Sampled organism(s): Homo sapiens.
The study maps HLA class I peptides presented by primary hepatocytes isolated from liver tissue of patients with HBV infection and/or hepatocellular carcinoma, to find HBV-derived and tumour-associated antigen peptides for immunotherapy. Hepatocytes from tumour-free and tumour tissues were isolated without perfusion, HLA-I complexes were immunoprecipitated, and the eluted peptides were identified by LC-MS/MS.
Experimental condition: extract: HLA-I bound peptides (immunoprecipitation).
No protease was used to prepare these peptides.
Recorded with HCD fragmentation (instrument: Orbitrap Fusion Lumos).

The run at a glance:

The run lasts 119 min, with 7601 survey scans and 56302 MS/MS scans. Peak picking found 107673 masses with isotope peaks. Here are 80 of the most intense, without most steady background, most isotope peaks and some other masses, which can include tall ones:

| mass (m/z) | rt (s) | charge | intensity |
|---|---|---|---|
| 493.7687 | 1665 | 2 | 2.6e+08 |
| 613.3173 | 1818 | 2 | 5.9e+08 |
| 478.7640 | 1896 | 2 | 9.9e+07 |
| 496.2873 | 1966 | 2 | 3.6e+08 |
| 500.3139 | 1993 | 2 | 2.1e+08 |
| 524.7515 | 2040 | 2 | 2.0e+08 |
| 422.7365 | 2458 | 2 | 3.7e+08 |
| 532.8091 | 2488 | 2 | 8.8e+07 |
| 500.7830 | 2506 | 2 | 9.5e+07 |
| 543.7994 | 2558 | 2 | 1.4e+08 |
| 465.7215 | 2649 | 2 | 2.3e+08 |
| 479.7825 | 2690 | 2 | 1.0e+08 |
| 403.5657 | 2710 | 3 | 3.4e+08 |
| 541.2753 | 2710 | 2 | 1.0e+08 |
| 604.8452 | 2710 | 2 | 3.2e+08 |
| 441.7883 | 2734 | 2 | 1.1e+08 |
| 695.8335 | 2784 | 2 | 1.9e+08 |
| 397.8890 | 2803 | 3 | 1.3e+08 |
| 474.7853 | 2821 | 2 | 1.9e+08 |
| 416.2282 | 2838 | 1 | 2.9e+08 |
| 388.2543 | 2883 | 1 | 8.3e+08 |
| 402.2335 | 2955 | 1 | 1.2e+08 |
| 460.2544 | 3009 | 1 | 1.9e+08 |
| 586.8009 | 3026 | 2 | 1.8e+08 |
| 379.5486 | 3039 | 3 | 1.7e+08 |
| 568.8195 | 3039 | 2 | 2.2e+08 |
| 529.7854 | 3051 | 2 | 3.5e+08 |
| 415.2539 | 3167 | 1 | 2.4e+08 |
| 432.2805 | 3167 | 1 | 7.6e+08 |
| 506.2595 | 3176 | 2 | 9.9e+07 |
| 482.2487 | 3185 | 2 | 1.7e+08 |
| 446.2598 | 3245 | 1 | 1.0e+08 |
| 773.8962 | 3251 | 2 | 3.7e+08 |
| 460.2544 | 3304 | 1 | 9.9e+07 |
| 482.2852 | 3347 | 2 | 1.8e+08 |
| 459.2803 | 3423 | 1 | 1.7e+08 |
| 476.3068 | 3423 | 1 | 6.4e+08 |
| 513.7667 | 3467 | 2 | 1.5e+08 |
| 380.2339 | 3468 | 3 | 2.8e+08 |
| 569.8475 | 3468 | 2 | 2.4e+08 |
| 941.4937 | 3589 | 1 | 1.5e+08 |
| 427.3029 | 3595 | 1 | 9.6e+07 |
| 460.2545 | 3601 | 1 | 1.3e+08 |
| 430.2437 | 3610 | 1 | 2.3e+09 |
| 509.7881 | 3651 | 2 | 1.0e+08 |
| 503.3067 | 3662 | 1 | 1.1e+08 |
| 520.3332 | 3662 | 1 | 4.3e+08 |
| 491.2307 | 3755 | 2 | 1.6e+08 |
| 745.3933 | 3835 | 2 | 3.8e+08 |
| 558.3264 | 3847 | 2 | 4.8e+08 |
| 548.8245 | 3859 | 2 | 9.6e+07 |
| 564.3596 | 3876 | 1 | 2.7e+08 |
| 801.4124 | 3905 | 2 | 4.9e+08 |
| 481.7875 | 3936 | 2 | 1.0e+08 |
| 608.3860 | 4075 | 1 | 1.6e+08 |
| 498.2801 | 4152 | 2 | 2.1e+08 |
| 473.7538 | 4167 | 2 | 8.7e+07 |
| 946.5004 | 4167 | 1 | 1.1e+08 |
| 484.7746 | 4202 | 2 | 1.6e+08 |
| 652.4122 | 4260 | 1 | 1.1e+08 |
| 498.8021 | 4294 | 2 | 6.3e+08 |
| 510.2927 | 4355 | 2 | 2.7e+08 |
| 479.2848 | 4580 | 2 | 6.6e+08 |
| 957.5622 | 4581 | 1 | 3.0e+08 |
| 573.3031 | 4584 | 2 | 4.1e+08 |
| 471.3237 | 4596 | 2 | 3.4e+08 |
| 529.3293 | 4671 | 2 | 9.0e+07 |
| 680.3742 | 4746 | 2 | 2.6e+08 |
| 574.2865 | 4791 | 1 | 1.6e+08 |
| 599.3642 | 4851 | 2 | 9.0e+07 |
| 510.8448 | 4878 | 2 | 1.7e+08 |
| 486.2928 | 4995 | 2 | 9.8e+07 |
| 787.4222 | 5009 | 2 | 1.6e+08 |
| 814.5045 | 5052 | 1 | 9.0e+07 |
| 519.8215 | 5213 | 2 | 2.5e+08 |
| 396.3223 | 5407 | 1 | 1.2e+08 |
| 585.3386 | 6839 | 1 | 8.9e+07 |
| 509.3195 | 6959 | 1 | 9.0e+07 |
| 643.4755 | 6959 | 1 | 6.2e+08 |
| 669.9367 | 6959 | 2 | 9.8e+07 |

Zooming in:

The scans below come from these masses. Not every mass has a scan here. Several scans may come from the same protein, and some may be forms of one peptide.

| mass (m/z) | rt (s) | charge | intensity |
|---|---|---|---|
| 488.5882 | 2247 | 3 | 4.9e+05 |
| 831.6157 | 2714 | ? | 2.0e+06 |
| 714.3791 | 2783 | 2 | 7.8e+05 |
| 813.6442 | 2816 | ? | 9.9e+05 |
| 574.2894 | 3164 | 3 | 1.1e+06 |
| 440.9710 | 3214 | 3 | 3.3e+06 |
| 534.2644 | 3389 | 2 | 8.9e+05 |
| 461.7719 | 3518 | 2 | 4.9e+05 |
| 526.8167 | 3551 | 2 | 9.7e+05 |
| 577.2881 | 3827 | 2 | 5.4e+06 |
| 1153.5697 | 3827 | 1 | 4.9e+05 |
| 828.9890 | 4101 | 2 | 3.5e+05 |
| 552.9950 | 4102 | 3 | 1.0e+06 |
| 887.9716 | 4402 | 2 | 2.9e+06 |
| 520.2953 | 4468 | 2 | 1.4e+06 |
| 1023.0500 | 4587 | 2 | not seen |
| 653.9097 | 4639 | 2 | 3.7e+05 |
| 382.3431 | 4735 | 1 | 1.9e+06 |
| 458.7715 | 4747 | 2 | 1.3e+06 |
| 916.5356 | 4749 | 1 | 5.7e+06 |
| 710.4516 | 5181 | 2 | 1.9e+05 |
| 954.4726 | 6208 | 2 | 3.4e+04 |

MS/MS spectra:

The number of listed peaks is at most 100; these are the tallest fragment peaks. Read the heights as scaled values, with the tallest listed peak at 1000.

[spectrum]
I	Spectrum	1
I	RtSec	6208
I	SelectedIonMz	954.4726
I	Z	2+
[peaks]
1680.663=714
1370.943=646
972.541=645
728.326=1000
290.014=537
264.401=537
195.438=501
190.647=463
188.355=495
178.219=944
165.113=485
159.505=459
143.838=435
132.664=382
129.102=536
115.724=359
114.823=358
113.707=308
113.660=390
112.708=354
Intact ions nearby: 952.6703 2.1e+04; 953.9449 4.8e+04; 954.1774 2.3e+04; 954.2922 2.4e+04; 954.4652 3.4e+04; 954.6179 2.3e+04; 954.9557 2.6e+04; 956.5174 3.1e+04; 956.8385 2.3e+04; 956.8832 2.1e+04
Assignments: none
Peptide: unassigned

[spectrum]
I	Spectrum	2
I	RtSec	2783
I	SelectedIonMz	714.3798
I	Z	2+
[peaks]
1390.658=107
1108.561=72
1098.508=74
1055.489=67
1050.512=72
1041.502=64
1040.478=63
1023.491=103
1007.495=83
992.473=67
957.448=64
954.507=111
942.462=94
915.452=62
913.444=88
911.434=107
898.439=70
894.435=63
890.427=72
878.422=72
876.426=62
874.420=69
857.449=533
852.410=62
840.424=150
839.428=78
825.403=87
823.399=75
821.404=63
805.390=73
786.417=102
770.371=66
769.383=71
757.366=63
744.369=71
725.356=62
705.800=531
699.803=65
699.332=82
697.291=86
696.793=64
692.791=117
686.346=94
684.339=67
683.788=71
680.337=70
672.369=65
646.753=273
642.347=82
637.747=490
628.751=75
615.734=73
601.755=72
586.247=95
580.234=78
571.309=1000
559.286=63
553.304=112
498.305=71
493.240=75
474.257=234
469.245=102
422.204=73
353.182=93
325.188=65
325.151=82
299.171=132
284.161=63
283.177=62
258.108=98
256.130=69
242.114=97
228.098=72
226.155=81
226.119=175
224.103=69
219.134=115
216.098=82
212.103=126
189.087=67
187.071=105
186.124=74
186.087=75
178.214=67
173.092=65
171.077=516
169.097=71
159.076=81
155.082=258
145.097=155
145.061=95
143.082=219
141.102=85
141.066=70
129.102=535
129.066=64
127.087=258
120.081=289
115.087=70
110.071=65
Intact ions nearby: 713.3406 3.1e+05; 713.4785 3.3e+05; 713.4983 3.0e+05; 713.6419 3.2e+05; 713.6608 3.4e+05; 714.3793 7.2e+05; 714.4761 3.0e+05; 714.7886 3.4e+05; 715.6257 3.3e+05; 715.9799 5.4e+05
Assignments: 145.061 b2; 219.134 y2; 256.130 internal PGT; 299.171 internal ALN; 353.182 internal PPGT; 469.245 b10-17(2+); 474.257 y5; 553.304 y6-18; 559.286 b6; 571.309 y6; 642.347 y7; 672.369 b7; 769.383 b8-17; 786.417 b8; 840.424 b9-17; 857.449 b9; 954.507 b10
Peptide: SGSQKALNAPPGTSL
Confidence: secure, 99%
From: Alanine--glyoxylate aminotransferase (AGXT, P21549)

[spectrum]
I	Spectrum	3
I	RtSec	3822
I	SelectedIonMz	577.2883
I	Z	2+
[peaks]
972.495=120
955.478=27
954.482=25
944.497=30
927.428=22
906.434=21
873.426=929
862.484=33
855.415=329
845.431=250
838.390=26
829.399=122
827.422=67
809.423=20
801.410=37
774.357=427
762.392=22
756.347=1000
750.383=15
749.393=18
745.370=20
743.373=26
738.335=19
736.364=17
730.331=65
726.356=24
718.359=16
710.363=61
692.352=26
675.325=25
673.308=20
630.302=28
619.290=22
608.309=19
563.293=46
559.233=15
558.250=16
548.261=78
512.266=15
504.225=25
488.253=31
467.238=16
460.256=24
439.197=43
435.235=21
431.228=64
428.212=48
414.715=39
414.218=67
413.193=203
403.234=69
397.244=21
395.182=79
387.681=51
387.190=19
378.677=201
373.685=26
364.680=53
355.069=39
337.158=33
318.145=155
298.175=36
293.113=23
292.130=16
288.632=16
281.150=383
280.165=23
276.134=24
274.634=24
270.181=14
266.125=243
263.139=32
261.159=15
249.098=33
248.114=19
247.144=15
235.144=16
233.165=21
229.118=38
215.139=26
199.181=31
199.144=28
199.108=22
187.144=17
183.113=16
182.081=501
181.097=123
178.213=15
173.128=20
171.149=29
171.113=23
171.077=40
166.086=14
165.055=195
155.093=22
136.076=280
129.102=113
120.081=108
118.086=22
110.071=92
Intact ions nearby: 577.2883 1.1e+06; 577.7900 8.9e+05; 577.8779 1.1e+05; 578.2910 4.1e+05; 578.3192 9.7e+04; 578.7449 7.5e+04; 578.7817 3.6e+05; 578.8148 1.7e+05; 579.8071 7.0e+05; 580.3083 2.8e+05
Assignments: 110.071 Imm-H; 120.081 Imm-F; 136.076 Imm-Y; 171.113 internal PT-28; 171.149 internal VV-28; 181.097 internal PT-18; 182.081 y1; 199.108 internal PT; 199.144 internal VV; 248.114 b2-18; 249.098 b2-17; 263.139 y2-18; 266.125 b2; 276.134 internal QF; 280.165 internal PTV-18; 281.150 y2; 288.632 b4(2+); 298.175 internal PTV; 337.158 b5(2+); 378.677 b6-18(2+); 387.681 b6(2+); 395.182 b3-18; 397.244 internal PTVV; 413.193 b3; 428.212 b7-18(2+); 439.197 internal QFY; 558.250 b4-18; 559.233 b4-17; 673.308 b5; 756.347 b6-18; 774.357 b6; 845.431 a7; 855.415 b7-18; 873.426 b7; 944.497 a8; 954.482 b8-18; 955.478 b8-18 13C; 972.495 b8
Peptide: HQFYPTVVY
Confidence: secure, 99%
From: E3 ubiquitin-protein ligase synoviolin (SYVN1, Q86TM6)

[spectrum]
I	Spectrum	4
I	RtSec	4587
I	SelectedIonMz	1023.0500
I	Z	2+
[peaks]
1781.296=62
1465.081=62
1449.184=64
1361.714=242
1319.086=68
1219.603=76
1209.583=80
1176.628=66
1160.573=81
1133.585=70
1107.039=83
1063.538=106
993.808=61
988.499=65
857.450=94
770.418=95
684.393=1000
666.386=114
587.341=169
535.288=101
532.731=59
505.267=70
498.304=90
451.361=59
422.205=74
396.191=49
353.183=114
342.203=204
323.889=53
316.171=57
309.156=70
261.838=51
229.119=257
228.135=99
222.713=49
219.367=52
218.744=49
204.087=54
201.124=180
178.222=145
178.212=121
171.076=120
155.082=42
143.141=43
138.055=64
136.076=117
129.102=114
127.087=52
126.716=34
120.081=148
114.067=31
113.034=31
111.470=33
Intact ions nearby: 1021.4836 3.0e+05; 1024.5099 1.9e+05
Assignments: 127.087 internal PG-28; 136.076 Imm-Y; 155.082 internal PG; 201.124 a2; 228.135 internal LN; 229.119 b2; 342.203 b3; 353.183 internal PPGT; 505.267 b4; 587.341 y6; 666.386 y7-18; 684.393 y7; 857.450 b17(2+); 1063.538 b10; 1176.628 b11; 1361.714 b13
Peptide: DILYSGSQKALNAPPGTSLI
Confidence: probable, 90%
From: Alanine--glyoxylate aminotransferase (AGXT, P21549)

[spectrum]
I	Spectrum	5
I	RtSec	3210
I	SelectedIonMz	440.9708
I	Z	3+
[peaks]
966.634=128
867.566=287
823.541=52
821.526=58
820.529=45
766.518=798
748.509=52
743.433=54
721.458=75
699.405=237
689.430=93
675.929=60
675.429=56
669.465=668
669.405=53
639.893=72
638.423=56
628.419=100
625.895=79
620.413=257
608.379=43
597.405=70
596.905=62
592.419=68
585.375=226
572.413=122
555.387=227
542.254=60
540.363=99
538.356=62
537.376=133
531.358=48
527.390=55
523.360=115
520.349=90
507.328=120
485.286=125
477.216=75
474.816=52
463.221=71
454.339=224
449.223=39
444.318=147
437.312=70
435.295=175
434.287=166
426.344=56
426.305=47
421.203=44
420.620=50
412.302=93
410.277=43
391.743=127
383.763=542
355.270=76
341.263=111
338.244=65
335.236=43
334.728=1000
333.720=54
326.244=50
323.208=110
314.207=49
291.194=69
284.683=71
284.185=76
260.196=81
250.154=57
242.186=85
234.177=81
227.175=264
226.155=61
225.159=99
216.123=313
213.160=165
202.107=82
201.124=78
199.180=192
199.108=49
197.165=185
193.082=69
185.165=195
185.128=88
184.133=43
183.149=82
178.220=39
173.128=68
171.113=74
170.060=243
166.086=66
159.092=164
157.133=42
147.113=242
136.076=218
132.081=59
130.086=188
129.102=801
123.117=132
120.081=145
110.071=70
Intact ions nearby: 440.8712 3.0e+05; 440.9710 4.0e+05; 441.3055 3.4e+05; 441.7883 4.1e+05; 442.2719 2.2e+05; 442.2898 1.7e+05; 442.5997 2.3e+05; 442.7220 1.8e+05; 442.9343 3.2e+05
Assignments: 129.102 y1-18; 130.086 y1-17; 147.113 y1; 225.159 b2-17; 242.186 b2; 260.196 y2; 314.207 internal LVT; 323.208 internal PPK; 326.244 internal LLV; 335.236 y6(2+); 338.244 b3-17; 355.270 b3; 383.763 y7(2+); 410.277 internal PKAL; 426.305 y4-18; 426.344 a4; 434.287 y8(2+); 435.295 parent-17(3+); 437.312 b4-17; 444.318 y4; 454.339 b4; 474.816 b9(2+); 507.328 internal PPKAL; 523.360 internal PKALL; 527.390 a5; 531.358 b10(2+); 537.376 b5-18; 538.356 b5-17; 540.363 y10(2+); 555.387 b5; 572.413 y5; 596.905 y11(2+); 597.405 y11(2+) 13C; 620.413 internal PPKALL; 669.465 y6; 766.518 y7; 867.566 y8; 966.634 y9
Peptide: KLLVTPPKALLK
Confidence: secure, 99%
From: Alanine--glyoxylate aminotransferase (AGXT, P21549)

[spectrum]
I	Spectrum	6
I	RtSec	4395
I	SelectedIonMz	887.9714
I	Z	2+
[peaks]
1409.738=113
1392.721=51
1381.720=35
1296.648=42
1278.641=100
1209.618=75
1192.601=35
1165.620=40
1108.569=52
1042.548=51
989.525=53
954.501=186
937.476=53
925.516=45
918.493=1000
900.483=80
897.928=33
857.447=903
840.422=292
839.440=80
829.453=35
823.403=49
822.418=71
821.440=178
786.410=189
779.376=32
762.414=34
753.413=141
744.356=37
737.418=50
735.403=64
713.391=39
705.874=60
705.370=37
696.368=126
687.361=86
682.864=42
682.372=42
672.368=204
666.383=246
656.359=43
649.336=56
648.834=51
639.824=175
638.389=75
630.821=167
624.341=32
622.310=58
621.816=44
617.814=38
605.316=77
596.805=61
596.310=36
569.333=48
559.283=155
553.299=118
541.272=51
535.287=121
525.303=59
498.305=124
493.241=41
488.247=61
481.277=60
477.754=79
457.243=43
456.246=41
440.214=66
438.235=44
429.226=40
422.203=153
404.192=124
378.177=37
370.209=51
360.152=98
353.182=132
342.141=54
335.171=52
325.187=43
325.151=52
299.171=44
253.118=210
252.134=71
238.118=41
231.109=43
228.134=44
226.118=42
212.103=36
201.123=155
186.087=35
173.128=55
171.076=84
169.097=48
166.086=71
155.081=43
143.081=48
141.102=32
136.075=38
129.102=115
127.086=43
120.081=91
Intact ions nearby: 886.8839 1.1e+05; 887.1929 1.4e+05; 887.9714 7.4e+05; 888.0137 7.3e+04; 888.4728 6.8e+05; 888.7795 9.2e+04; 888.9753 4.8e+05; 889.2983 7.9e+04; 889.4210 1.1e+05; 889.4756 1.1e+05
Relative to scan 2, the neutral mass is about 347.18 Da heavier. Shared peaks include scan 2's b6, b7, b8, b9 and b10. Moved by the same mass: that scan's y5 to 821.440 (y8 here), y6 to 918.493 (y9 here), y7 to 989.525 (y10 here).
Assignments: 120.081 Imm-F; 127.086 internal PG-28; 141.102 internal AP-28; 155.081 internal PG; 166.086 y1; 169.097 internal AP; 173.128 internal SL-28; 186.087 internal NA; 201.123 internal SL; 228.134 internal LN; 252.134 internal PPG; 253.118 y2; 299.171 internal ALN; 342.141 b4-18; 353.182 internal PPGT; 360.152 b4; 370.209 internal ALNA; 429.226 b9(2+); 440.214 internal PPGTS; 456.246 internal PGTSL; 477.754 b10(2+); 488.247 b5; 541.272 b6-18; 553.299 internal PPGTSL; 559.283 b6; 569.333 internal PGTSLI; 596.310 b13-18(2+); 596.805 b13-17(2+); 605.316 b13(2+); 639.824 b14-18(2+); 648.834 b14(2+); 649.336 b14(2+) 13C; 672.368 b7; 696.368 b15-18(2+); 705.370 b15(2+); 705.874 b15(2+) 13C; 786.410 b8; 821.440 y8; 829.453 a9; 839.440 b9-18; 840.422 b9-17; 857.447 b9; 900.483 y9-18; 918.493 y9; 937.476 b10-17; 954.501 b10; 989.525 y10; 1108.569 b12; 1192.601 b13-17; 1209.618 b13; 1278.641 b14-18; 1296.648 b14; 1392.721 b15-17; 1409.738 b15
Peptide: SGSQKALNAPPGTSLISF
Confidence: secure, 99%
From: Alanine--glyoxylate aminotransferase (AGXT, P21549)

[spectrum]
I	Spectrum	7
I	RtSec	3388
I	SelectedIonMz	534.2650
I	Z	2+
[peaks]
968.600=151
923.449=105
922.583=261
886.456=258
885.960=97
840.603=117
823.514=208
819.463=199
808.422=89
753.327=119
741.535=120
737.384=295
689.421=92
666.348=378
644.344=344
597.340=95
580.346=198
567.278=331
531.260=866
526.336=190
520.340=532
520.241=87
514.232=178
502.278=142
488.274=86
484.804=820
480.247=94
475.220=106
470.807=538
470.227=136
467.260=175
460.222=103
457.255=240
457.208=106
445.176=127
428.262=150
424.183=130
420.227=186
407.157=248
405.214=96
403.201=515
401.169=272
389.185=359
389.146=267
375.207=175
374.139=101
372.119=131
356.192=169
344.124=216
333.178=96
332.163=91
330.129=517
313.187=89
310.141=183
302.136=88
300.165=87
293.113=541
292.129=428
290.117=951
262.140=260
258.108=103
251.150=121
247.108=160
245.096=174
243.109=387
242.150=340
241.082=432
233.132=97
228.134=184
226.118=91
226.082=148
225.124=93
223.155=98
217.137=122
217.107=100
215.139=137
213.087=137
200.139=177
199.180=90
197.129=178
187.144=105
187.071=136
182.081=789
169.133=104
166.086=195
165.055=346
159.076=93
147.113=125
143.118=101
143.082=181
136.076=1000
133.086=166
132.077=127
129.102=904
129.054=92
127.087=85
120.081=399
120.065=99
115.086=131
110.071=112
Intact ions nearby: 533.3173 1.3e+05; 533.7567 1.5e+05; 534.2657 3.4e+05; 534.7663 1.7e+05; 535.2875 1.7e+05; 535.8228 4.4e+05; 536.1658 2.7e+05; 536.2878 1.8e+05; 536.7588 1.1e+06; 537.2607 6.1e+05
Assignments: 115.086 a2; 136.076 Imm-Y; 143.082 b2; 182.081 y1; 226.118 b3-64; 290.117 b3; 292.129 y2-18; 293.113 y2-17; 310.141 y2; 332.163 internal AM[Oxidation]L; 356.192 internal QIN; 375.207 a4; 389.185 internal M[Oxidation]LQ; 403.201 b4; 407.157 y3-17; 424.183 y3; 460.222 internal AM[Oxidation]LQ; 467.260 b5-64; 514.232 b5-17; 520.241 y4-17; 531.260 b5; 580.346 b6-64; 644.344 b6
Peptide: AAM[Oxidation]LQINQY
Confidence: secure, 99%
From: E3 ubiquitin-protein ligase synoviolin (SYVN1, Q86TM6)
Likely interfering peptide: NNVIRLLVK, charge 2, m/z 534.85; its peaks: 147.113 y1; 741.535 y6; 823.514 b7; 840.603 y7; 922.583 b8

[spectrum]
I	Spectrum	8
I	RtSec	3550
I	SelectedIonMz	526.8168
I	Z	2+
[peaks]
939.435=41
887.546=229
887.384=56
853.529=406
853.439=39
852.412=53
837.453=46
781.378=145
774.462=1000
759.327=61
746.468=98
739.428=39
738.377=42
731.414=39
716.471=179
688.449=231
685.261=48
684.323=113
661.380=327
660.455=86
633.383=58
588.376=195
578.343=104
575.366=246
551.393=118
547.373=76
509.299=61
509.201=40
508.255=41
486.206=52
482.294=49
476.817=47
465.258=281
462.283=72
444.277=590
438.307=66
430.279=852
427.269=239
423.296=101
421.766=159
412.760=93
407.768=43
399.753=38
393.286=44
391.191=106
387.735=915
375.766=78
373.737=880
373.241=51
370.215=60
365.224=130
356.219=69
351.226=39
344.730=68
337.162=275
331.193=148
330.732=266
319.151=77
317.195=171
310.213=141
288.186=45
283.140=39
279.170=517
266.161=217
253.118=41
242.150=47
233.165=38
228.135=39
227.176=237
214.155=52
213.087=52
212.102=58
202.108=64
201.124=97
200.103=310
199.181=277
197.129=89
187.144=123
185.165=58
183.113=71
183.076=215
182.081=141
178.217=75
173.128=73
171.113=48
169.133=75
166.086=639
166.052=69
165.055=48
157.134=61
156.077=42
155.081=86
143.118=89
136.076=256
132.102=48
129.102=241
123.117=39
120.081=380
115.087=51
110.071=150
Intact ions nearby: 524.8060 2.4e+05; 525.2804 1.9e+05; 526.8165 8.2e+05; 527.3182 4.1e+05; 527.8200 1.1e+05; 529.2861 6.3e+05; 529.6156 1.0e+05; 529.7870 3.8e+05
Assignments: 110.071 Imm-H; 120.081 Imm-F; 166.086 y1; 169.133 internal PV-28; 183.076 b2-17; 197.129 internal PV; 199.181 internal LL-28; 200.103 b2; 227.176 internal LL; 266.161 internal HK; 279.170 y2; 310.213 internal PVL; 319.151 b3-18; 331.193 b6(2+); 337.162 b3; 387.735 b7(2+); 423.296 internal PVLL; 427.269 y7(2+); 438.307 internal KPVL; 444.277 b8(2+); 462.283 internal HKPV; 465.258 b4; 588.376 y5; 633.383 a6; 661.380 b6; 716.471 y6; 746.468 a7; 774.462 b7; 853.529 y7; 887.546 b8
Peptide: AQHKPVLLF
Confidence: secure, 99%
From: Alanine--glyoxylate aminotransferase (AGXT, P21549)

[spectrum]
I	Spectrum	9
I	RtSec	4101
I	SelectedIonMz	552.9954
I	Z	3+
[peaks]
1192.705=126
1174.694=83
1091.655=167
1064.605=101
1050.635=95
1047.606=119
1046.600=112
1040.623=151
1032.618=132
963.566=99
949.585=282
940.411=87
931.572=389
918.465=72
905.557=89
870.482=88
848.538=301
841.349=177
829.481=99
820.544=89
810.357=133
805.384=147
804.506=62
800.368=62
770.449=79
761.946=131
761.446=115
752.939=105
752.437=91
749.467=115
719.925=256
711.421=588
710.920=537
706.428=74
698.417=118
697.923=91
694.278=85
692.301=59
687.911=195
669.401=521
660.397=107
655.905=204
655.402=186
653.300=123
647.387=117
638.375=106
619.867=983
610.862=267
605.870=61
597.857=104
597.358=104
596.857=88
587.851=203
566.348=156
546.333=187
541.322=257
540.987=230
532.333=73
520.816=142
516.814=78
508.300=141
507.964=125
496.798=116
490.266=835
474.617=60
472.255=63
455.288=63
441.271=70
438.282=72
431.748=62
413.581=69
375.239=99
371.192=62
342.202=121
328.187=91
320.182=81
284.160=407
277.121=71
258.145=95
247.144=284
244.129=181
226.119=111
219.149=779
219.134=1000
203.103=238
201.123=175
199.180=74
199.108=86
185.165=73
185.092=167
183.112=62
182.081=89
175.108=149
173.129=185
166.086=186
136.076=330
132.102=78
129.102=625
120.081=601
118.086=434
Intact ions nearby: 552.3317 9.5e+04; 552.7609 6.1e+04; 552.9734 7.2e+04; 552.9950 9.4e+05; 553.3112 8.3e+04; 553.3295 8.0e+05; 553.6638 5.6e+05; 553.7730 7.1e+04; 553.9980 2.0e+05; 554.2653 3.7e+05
Assignments: 118.086 y1; 120.081 Imm-F; 175.108 internal TT-28; 185.092 internal TT-18; 199.108 internal PT; 201.123 y2-18; 203.103 internal TT; 219.134 y2; 219.149 a2; 244.129 internal KD; 247.144 b2; 320.182 y3; 375.239 b3; 438.282 internal PALR; 472.255 b4-18; 490.266 b4; 520.816 b9(2+); 610.862 b11-18(2+); 619.867 b11(2+); 660.397 b12-18(2+); 669.401 b12(2+); 710.920 b13-18(2+); 711.421 b13-18(2+) 13C; 719.925 b13(2+); 761.446 b14-18(2+); 761.946 b14-18(2+) 13C; 770.449 b14(2+); 1040.623 b9
Peptide: FVKDPALRLPTVTTV
Confidence: secure, 99%
From: Alanine--glyoxylate aminotransferase (AGXT, P21549)

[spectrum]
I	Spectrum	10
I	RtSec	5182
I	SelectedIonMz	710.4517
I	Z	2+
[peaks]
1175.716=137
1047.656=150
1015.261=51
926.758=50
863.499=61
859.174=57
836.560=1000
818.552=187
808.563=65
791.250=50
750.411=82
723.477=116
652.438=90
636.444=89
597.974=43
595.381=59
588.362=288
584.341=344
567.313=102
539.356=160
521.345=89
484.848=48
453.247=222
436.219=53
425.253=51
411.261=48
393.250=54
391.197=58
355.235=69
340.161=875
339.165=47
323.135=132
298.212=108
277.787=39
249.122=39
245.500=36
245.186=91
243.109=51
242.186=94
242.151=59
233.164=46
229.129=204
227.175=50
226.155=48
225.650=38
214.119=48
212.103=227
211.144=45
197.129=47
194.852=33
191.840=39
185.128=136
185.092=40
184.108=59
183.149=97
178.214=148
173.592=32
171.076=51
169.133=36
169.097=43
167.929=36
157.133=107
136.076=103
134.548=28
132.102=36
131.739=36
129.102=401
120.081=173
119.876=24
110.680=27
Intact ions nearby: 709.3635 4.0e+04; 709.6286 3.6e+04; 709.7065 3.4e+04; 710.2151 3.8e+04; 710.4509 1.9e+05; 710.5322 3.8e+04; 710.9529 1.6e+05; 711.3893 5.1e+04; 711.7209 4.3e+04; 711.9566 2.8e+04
Assignments: 132.102 y1; 157.133 a2; 185.128 b2; 227.175 y2-18; 245.186 y2; 298.212 b3; 340.161 internal PNQ; 355.235 y3-18; 411.261 internal PLSI; 453.247 internal IPNQ; 567.313 y5-17; 584.341 y5; 588.362 b11(2+); 636.444 b6; 723.477 b7; 808.563 a8; 818.552 b8-18; 836.560 b8; 1047.656 b10; 1175.716 b11
Peptide: ALLKPLSIPNQLL
Confidence: secure, 99%
From: Alanine--glyoxylate aminotransferase (AGXT, P21549)

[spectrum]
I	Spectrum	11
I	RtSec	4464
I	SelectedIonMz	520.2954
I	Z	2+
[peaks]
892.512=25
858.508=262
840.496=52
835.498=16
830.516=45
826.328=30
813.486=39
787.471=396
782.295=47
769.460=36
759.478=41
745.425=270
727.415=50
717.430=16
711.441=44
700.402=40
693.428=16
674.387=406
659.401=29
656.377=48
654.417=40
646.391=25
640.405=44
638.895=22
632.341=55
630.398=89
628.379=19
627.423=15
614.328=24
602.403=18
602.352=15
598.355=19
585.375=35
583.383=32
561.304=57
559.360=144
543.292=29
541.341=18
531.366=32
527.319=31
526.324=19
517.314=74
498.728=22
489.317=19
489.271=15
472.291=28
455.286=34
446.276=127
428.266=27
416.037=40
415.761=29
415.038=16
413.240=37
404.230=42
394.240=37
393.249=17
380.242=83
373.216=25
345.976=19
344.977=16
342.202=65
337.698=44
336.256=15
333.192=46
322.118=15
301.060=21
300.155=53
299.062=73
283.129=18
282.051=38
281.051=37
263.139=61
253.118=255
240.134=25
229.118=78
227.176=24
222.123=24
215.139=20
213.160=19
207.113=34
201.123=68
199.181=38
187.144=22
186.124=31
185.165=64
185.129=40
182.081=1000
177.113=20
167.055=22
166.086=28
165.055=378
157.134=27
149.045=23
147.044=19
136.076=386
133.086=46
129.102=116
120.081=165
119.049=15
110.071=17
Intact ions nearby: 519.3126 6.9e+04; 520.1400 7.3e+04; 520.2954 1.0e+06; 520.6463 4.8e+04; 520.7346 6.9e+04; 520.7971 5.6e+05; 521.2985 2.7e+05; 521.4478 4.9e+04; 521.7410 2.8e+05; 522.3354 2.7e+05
Assignments: 120.081 Imm-F; 136.076 Imm-Y; 157.134 internal LA-28; 182.081 y1; 185.129 internal LA; 186.124 internal GK; 199.181 internal LI-28; 201.123 internal ID-28; 227.176 internal LI; 229.118 internal ID; 253.118 y2; 300.155 internal DLA; 333.192 b3; 337.698 b6(2+); 342.202 internal LID; 394.240 b7(2+); 413.240 internal IDLA; 428.266 b4-18; 446.276 b4; 455.286 internal LIDL; 531.366 a5; 559.360 b5; 646.391 a6; 656.377 b6-18; 674.387 b6; 759.478 a7; 769.460 b7-18; 787.471 b7; 830.516 a8; 835.498 y7; 840.496 b8-18; 858.508 b8; 892.512 y8
Peptide: FGKLIDLAY
Confidence: secure, 99%
From: Integrator complex subunit 14 (INTS14, Q96SY0)

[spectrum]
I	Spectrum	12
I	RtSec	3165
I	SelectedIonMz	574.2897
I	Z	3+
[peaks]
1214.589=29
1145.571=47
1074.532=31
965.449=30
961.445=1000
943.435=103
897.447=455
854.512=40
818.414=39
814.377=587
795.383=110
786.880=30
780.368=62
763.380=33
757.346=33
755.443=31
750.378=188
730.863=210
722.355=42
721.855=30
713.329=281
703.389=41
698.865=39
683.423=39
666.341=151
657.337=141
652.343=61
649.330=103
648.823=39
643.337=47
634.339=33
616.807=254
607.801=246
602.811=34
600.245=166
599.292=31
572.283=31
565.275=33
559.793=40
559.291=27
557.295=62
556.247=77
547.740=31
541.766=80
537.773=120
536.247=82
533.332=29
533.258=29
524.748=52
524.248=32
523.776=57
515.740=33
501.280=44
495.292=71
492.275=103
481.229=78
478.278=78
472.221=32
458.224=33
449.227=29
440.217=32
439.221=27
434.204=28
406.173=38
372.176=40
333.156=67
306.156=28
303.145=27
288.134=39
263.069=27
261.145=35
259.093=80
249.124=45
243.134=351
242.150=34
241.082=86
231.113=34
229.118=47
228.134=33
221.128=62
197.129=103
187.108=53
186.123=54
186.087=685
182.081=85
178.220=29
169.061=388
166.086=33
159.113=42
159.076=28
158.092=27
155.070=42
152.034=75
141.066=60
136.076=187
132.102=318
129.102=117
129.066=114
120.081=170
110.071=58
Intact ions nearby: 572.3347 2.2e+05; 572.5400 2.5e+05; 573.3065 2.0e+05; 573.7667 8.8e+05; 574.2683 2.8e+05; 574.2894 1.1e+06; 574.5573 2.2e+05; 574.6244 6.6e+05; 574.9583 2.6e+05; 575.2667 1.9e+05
Assignments: 132.102 y1; 243.134 y2-18; 261.145 y2; 372.176 y3-18; 472.221 b8-18(2+); 481.229 b8(2+); 537.773 b9(2+); 607.801 b11-18(2+); 616.807 b11(2+); 657.337 b12-18(2+); 666.341 b12(2+); 721.855 b13-18(2+); 722.355 b13-17(2+); 730.863 b13(2+); 795.383 b14(2+); 943.435 b8-18; 961.445 b8; 1074.532 b9; 1145.571 b10; 1214.589 b11-18
Peptide: KDRM[Oxidation]VNSNLASVEEL
Confidence: secure, 99%
From: Pyruvate dehydrogenase E1 component subunit alpha, somatic form, mitochondrial (PDHA1, P08559)
Likely interfering peptide: GQFTLRDM[Oxidation]Y, charge 2, m/z 573.77; its peaks: 182.081 y1; 186.087 b2; 333.156 b3; 434.204 b4; 600.245 y4; 703.389 b6; 713.329 y5; 814.377 y6; 818.414 b7; 965.449 b8

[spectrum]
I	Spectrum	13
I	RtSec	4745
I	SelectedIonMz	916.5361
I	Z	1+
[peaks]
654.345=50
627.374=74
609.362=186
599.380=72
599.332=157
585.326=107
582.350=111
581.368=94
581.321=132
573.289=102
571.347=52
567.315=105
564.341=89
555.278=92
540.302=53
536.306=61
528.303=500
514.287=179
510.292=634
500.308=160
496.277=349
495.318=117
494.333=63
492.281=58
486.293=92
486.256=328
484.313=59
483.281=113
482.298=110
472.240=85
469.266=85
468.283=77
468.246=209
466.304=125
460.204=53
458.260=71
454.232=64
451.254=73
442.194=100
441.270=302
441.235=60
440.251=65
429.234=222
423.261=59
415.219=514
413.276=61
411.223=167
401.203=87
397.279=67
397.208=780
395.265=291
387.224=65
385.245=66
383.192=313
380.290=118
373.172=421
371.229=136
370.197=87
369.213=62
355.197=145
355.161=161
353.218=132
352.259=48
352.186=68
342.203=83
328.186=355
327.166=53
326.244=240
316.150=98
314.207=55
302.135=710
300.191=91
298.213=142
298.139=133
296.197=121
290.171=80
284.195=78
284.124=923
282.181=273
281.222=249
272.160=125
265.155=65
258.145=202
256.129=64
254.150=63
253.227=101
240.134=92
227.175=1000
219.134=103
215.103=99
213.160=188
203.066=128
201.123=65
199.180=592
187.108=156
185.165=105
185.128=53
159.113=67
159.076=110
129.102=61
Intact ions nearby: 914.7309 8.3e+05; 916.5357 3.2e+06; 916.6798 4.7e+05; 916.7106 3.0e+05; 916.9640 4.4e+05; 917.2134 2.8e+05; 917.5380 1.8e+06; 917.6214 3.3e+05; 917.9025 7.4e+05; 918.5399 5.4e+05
Assignments: 199.180 a2; 201.123 y2-18; 219.134 y2; 227.175 b2; 240.134 internal SVA-18; 258.145 internal SVA; 272.160 y3-18; 284.124 internal VDS-18; 290.171 y3; 302.135 internal VDS; 326.244 b3; 328.186 internal LVD; 371.229 y4-18; 373.172 internal DSVA; 401.203 internal VDSV; 413.276 a4; 415.219 internal LVDS; 423.261 b4-18; 441.270 b4; 458.260 y5-18; 500.308 a5; 510.292 b5-18; 528.303 b5; 573.289 y6-18; 599.380 a6; 609.362 b6-18; 627.374 b6
Peptide: LLVDSVASL
Confidence: secure, 98%
From: Alanine--glyoxylate aminotransferase (AGXT, P21549)

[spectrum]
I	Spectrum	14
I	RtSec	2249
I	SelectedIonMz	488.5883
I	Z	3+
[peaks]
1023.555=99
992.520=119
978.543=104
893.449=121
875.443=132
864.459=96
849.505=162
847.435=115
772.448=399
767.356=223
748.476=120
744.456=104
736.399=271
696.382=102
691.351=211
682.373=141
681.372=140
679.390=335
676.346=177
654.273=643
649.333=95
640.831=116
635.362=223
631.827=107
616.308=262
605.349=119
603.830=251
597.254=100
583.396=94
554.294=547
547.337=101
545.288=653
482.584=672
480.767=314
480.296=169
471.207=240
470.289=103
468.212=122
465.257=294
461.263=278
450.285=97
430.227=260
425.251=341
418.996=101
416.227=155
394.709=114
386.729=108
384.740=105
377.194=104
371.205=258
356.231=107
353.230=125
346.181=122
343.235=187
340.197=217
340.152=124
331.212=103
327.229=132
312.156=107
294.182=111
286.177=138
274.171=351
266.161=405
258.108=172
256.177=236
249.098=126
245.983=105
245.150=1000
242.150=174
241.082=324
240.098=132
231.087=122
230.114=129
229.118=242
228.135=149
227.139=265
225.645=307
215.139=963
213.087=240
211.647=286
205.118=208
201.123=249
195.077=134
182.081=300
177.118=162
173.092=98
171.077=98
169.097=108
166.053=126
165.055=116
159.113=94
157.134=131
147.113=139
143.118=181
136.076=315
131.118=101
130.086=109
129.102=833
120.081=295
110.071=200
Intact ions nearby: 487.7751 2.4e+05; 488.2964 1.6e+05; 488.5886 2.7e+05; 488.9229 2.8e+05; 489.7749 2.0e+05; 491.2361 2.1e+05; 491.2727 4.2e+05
Assignments: 110.071 Imm-H; 215.139 y2; 230.114 a2; 240.098 b2-18; 241.082 b2-17; 242.150 internal GLA; 258.108 b2; 340.152 b3-17; 340.197 y6(2+); 343.235 y3; 425.251 y8(2+); 465.257 internal AQHK; 468.212 b4-18; 480.296 y4; 480.767 y9-18(2+); 482.584 parent-18(3+); 545.288 y10-18(2+); 554.294 y10(2+); 597.254 b5-18; 603.830 y11(2+); 616.308 b11-18(2+); 654.273 b6-18; 679.390 y6; 767.356 b7-18; 849.505 y8; 978.543 y9
Peptide: QEVEEGLAQHKPV
Confidence: secure, 99%
From: Alanine--glyoxylate aminotransferase (AGXT, P21549)

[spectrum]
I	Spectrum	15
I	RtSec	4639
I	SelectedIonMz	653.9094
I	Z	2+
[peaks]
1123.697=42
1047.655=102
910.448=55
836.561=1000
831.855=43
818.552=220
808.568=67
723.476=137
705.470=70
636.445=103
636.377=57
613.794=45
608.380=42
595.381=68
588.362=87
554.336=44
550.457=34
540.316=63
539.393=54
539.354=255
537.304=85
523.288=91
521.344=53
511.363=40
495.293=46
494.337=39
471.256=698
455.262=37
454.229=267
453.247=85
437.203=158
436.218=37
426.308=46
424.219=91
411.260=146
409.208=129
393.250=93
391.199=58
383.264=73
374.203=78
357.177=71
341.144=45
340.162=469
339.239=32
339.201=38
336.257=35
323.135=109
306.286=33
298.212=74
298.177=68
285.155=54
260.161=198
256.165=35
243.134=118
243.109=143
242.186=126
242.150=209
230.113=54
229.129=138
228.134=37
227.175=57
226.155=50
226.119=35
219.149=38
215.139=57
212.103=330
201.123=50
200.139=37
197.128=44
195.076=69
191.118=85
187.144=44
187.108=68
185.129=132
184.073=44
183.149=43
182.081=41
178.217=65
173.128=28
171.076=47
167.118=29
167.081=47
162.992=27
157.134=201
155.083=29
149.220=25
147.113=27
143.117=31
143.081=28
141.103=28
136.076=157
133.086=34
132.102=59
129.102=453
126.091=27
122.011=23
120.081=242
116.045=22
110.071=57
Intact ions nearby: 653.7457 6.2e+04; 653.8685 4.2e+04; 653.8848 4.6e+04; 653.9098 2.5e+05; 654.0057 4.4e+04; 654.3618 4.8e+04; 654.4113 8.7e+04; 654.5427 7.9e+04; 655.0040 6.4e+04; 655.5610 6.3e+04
Against scan 10, the neutral mass is about 113.08 Da lighter. Shared peaks include that scan's b2, b3, b6, b7, b8, b10, b11(2+) and y1. Shifted by that mass: scan 10's y5 to 471.256 (y4 here).
Assignments: 132.102 y1; 157.134 a2; 167.118 b2-18; 185.129 b2; 242.150 y2-18; 243.134 y2-17; 260.161 y2; 298.177 internal PLS; 298.212 b3; 339.239 internal LKP; 340.162 internal PNQ; 357.177 y3-17; 374.203 y3; 411.260 internal PLSI; 426.308 b4; 453.247 y4-18; 454.229 y4-17; 471.256 y4; 588.362 b11(2+); 636.445 b6; 705.470 b7-18; 723.476 b7; 808.568 a8; 818.552 b8-18; 836.561 b8; 1047.655 b10
Peptide: ALLKPLSIPNQL
Confidence: secure, 99%
From: Alanine--glyoxylate aminotransferase (AGXT, P21549)

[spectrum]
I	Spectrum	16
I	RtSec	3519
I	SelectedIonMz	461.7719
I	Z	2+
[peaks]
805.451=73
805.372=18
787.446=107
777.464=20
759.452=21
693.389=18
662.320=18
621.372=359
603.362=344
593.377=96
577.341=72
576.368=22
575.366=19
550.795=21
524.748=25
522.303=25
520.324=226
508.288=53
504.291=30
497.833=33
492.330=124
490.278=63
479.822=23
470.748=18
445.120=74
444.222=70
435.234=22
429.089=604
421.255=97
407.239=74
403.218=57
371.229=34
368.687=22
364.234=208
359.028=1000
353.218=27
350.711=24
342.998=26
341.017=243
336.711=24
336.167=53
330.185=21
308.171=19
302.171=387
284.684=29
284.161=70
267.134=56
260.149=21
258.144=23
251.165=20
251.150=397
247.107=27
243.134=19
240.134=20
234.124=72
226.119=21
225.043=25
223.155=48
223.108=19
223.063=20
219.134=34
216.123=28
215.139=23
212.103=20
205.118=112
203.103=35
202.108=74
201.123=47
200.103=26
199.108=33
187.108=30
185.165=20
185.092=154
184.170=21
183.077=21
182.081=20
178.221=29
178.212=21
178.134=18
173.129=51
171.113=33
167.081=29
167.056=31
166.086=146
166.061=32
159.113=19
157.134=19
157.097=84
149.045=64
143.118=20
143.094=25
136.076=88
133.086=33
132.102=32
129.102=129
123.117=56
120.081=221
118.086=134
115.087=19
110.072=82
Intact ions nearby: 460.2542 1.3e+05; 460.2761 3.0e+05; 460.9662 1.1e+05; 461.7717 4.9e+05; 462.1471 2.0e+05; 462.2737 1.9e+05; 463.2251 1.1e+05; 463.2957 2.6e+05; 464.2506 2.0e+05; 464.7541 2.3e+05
Assignments: 110.072 Imm-H; 118.086 y1; 187.108 y2-18; 205.118 y2; 223.155 a2; 240.134 internal GVT-18; 251.150 b2; 258.144 internal GVT; 284.161 y3-18; 302.171 y3; 308.171 internal HLG; 350.711 b7-18(2+); 364.234 b3; 371.229 internal LGVT; 403.218 y4; 407.239 internal HLGV; 421.255 b4; 492.330 a5; 520.324 b5; 593.377 a6; 603.362 b6-18; 621.372 b6; 777.464 a8; 787.446 b8-18; 805.451 b8
Peptide: LHLGVTPSV
Confidence: secure, 99%
From: Tripeptidyl-peptidase 1 (TPP1, O14773)

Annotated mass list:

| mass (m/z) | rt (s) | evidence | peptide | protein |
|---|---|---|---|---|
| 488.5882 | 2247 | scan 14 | QEVEEGLAQHKPV | AGXT |
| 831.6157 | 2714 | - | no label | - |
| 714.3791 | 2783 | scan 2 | SGSQKALNAPPGTSL | AGXT |
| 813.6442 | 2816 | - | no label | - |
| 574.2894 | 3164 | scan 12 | KDRM[Oxidation]VNSNLASVEEL | PDHA1 |
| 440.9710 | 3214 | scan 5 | KLLVTPPKALLK | AGXT |
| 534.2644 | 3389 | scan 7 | AAM[Oxidation]LQINQY | SYVN1 |
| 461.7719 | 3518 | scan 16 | LHLGVTPSV | TPP1 |
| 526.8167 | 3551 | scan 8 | AQHKPVLLF | AGXT |
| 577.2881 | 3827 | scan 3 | HQFYPTVVY | SYVN1 |
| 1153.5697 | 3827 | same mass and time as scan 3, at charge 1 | HQFYPTVVY | SYVN1 |
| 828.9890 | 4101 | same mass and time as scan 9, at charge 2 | FVKDPALRLPTVTTV | AGXT |
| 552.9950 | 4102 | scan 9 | FVKDPALRLPTVTTV | AGXT |
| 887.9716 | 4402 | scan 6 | SGSQKALNAPPGTSLISF | AGXT |
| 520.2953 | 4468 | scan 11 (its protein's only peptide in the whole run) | FGKLIDLAY | INTS14 (rests on one peptide) |
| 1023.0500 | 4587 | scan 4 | DILYSGSQKALNAPPGTSLI | AGXT |
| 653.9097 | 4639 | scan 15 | ALLKPLSIPNQL | AGXT |
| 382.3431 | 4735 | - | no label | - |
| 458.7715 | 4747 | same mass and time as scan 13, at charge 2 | LLVDSVASL | AGXT |
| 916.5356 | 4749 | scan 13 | LLVDSVASL | AGXT |
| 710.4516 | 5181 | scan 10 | ALLKPLSIPNQLL | AGXT |
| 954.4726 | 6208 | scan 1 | no label | - |

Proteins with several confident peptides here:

- Scans 2, 4, 5, 6, 8, 9, 10, 13, 14 and 15: 10 peptides of Alanine--glyoxylate aminotransferase (AGXT, P21549). These scans cover residues 5-25, 137-152, 180-188, 201-222 and 310-324 of its 392 residues.
- Scans 3 and 7: 2 peptides of E3 ubiquitin-protein ligase synoviolin (SYVN1, Q86TM6). These scans cover residues 27-35 and 516-524 of its 617 residues.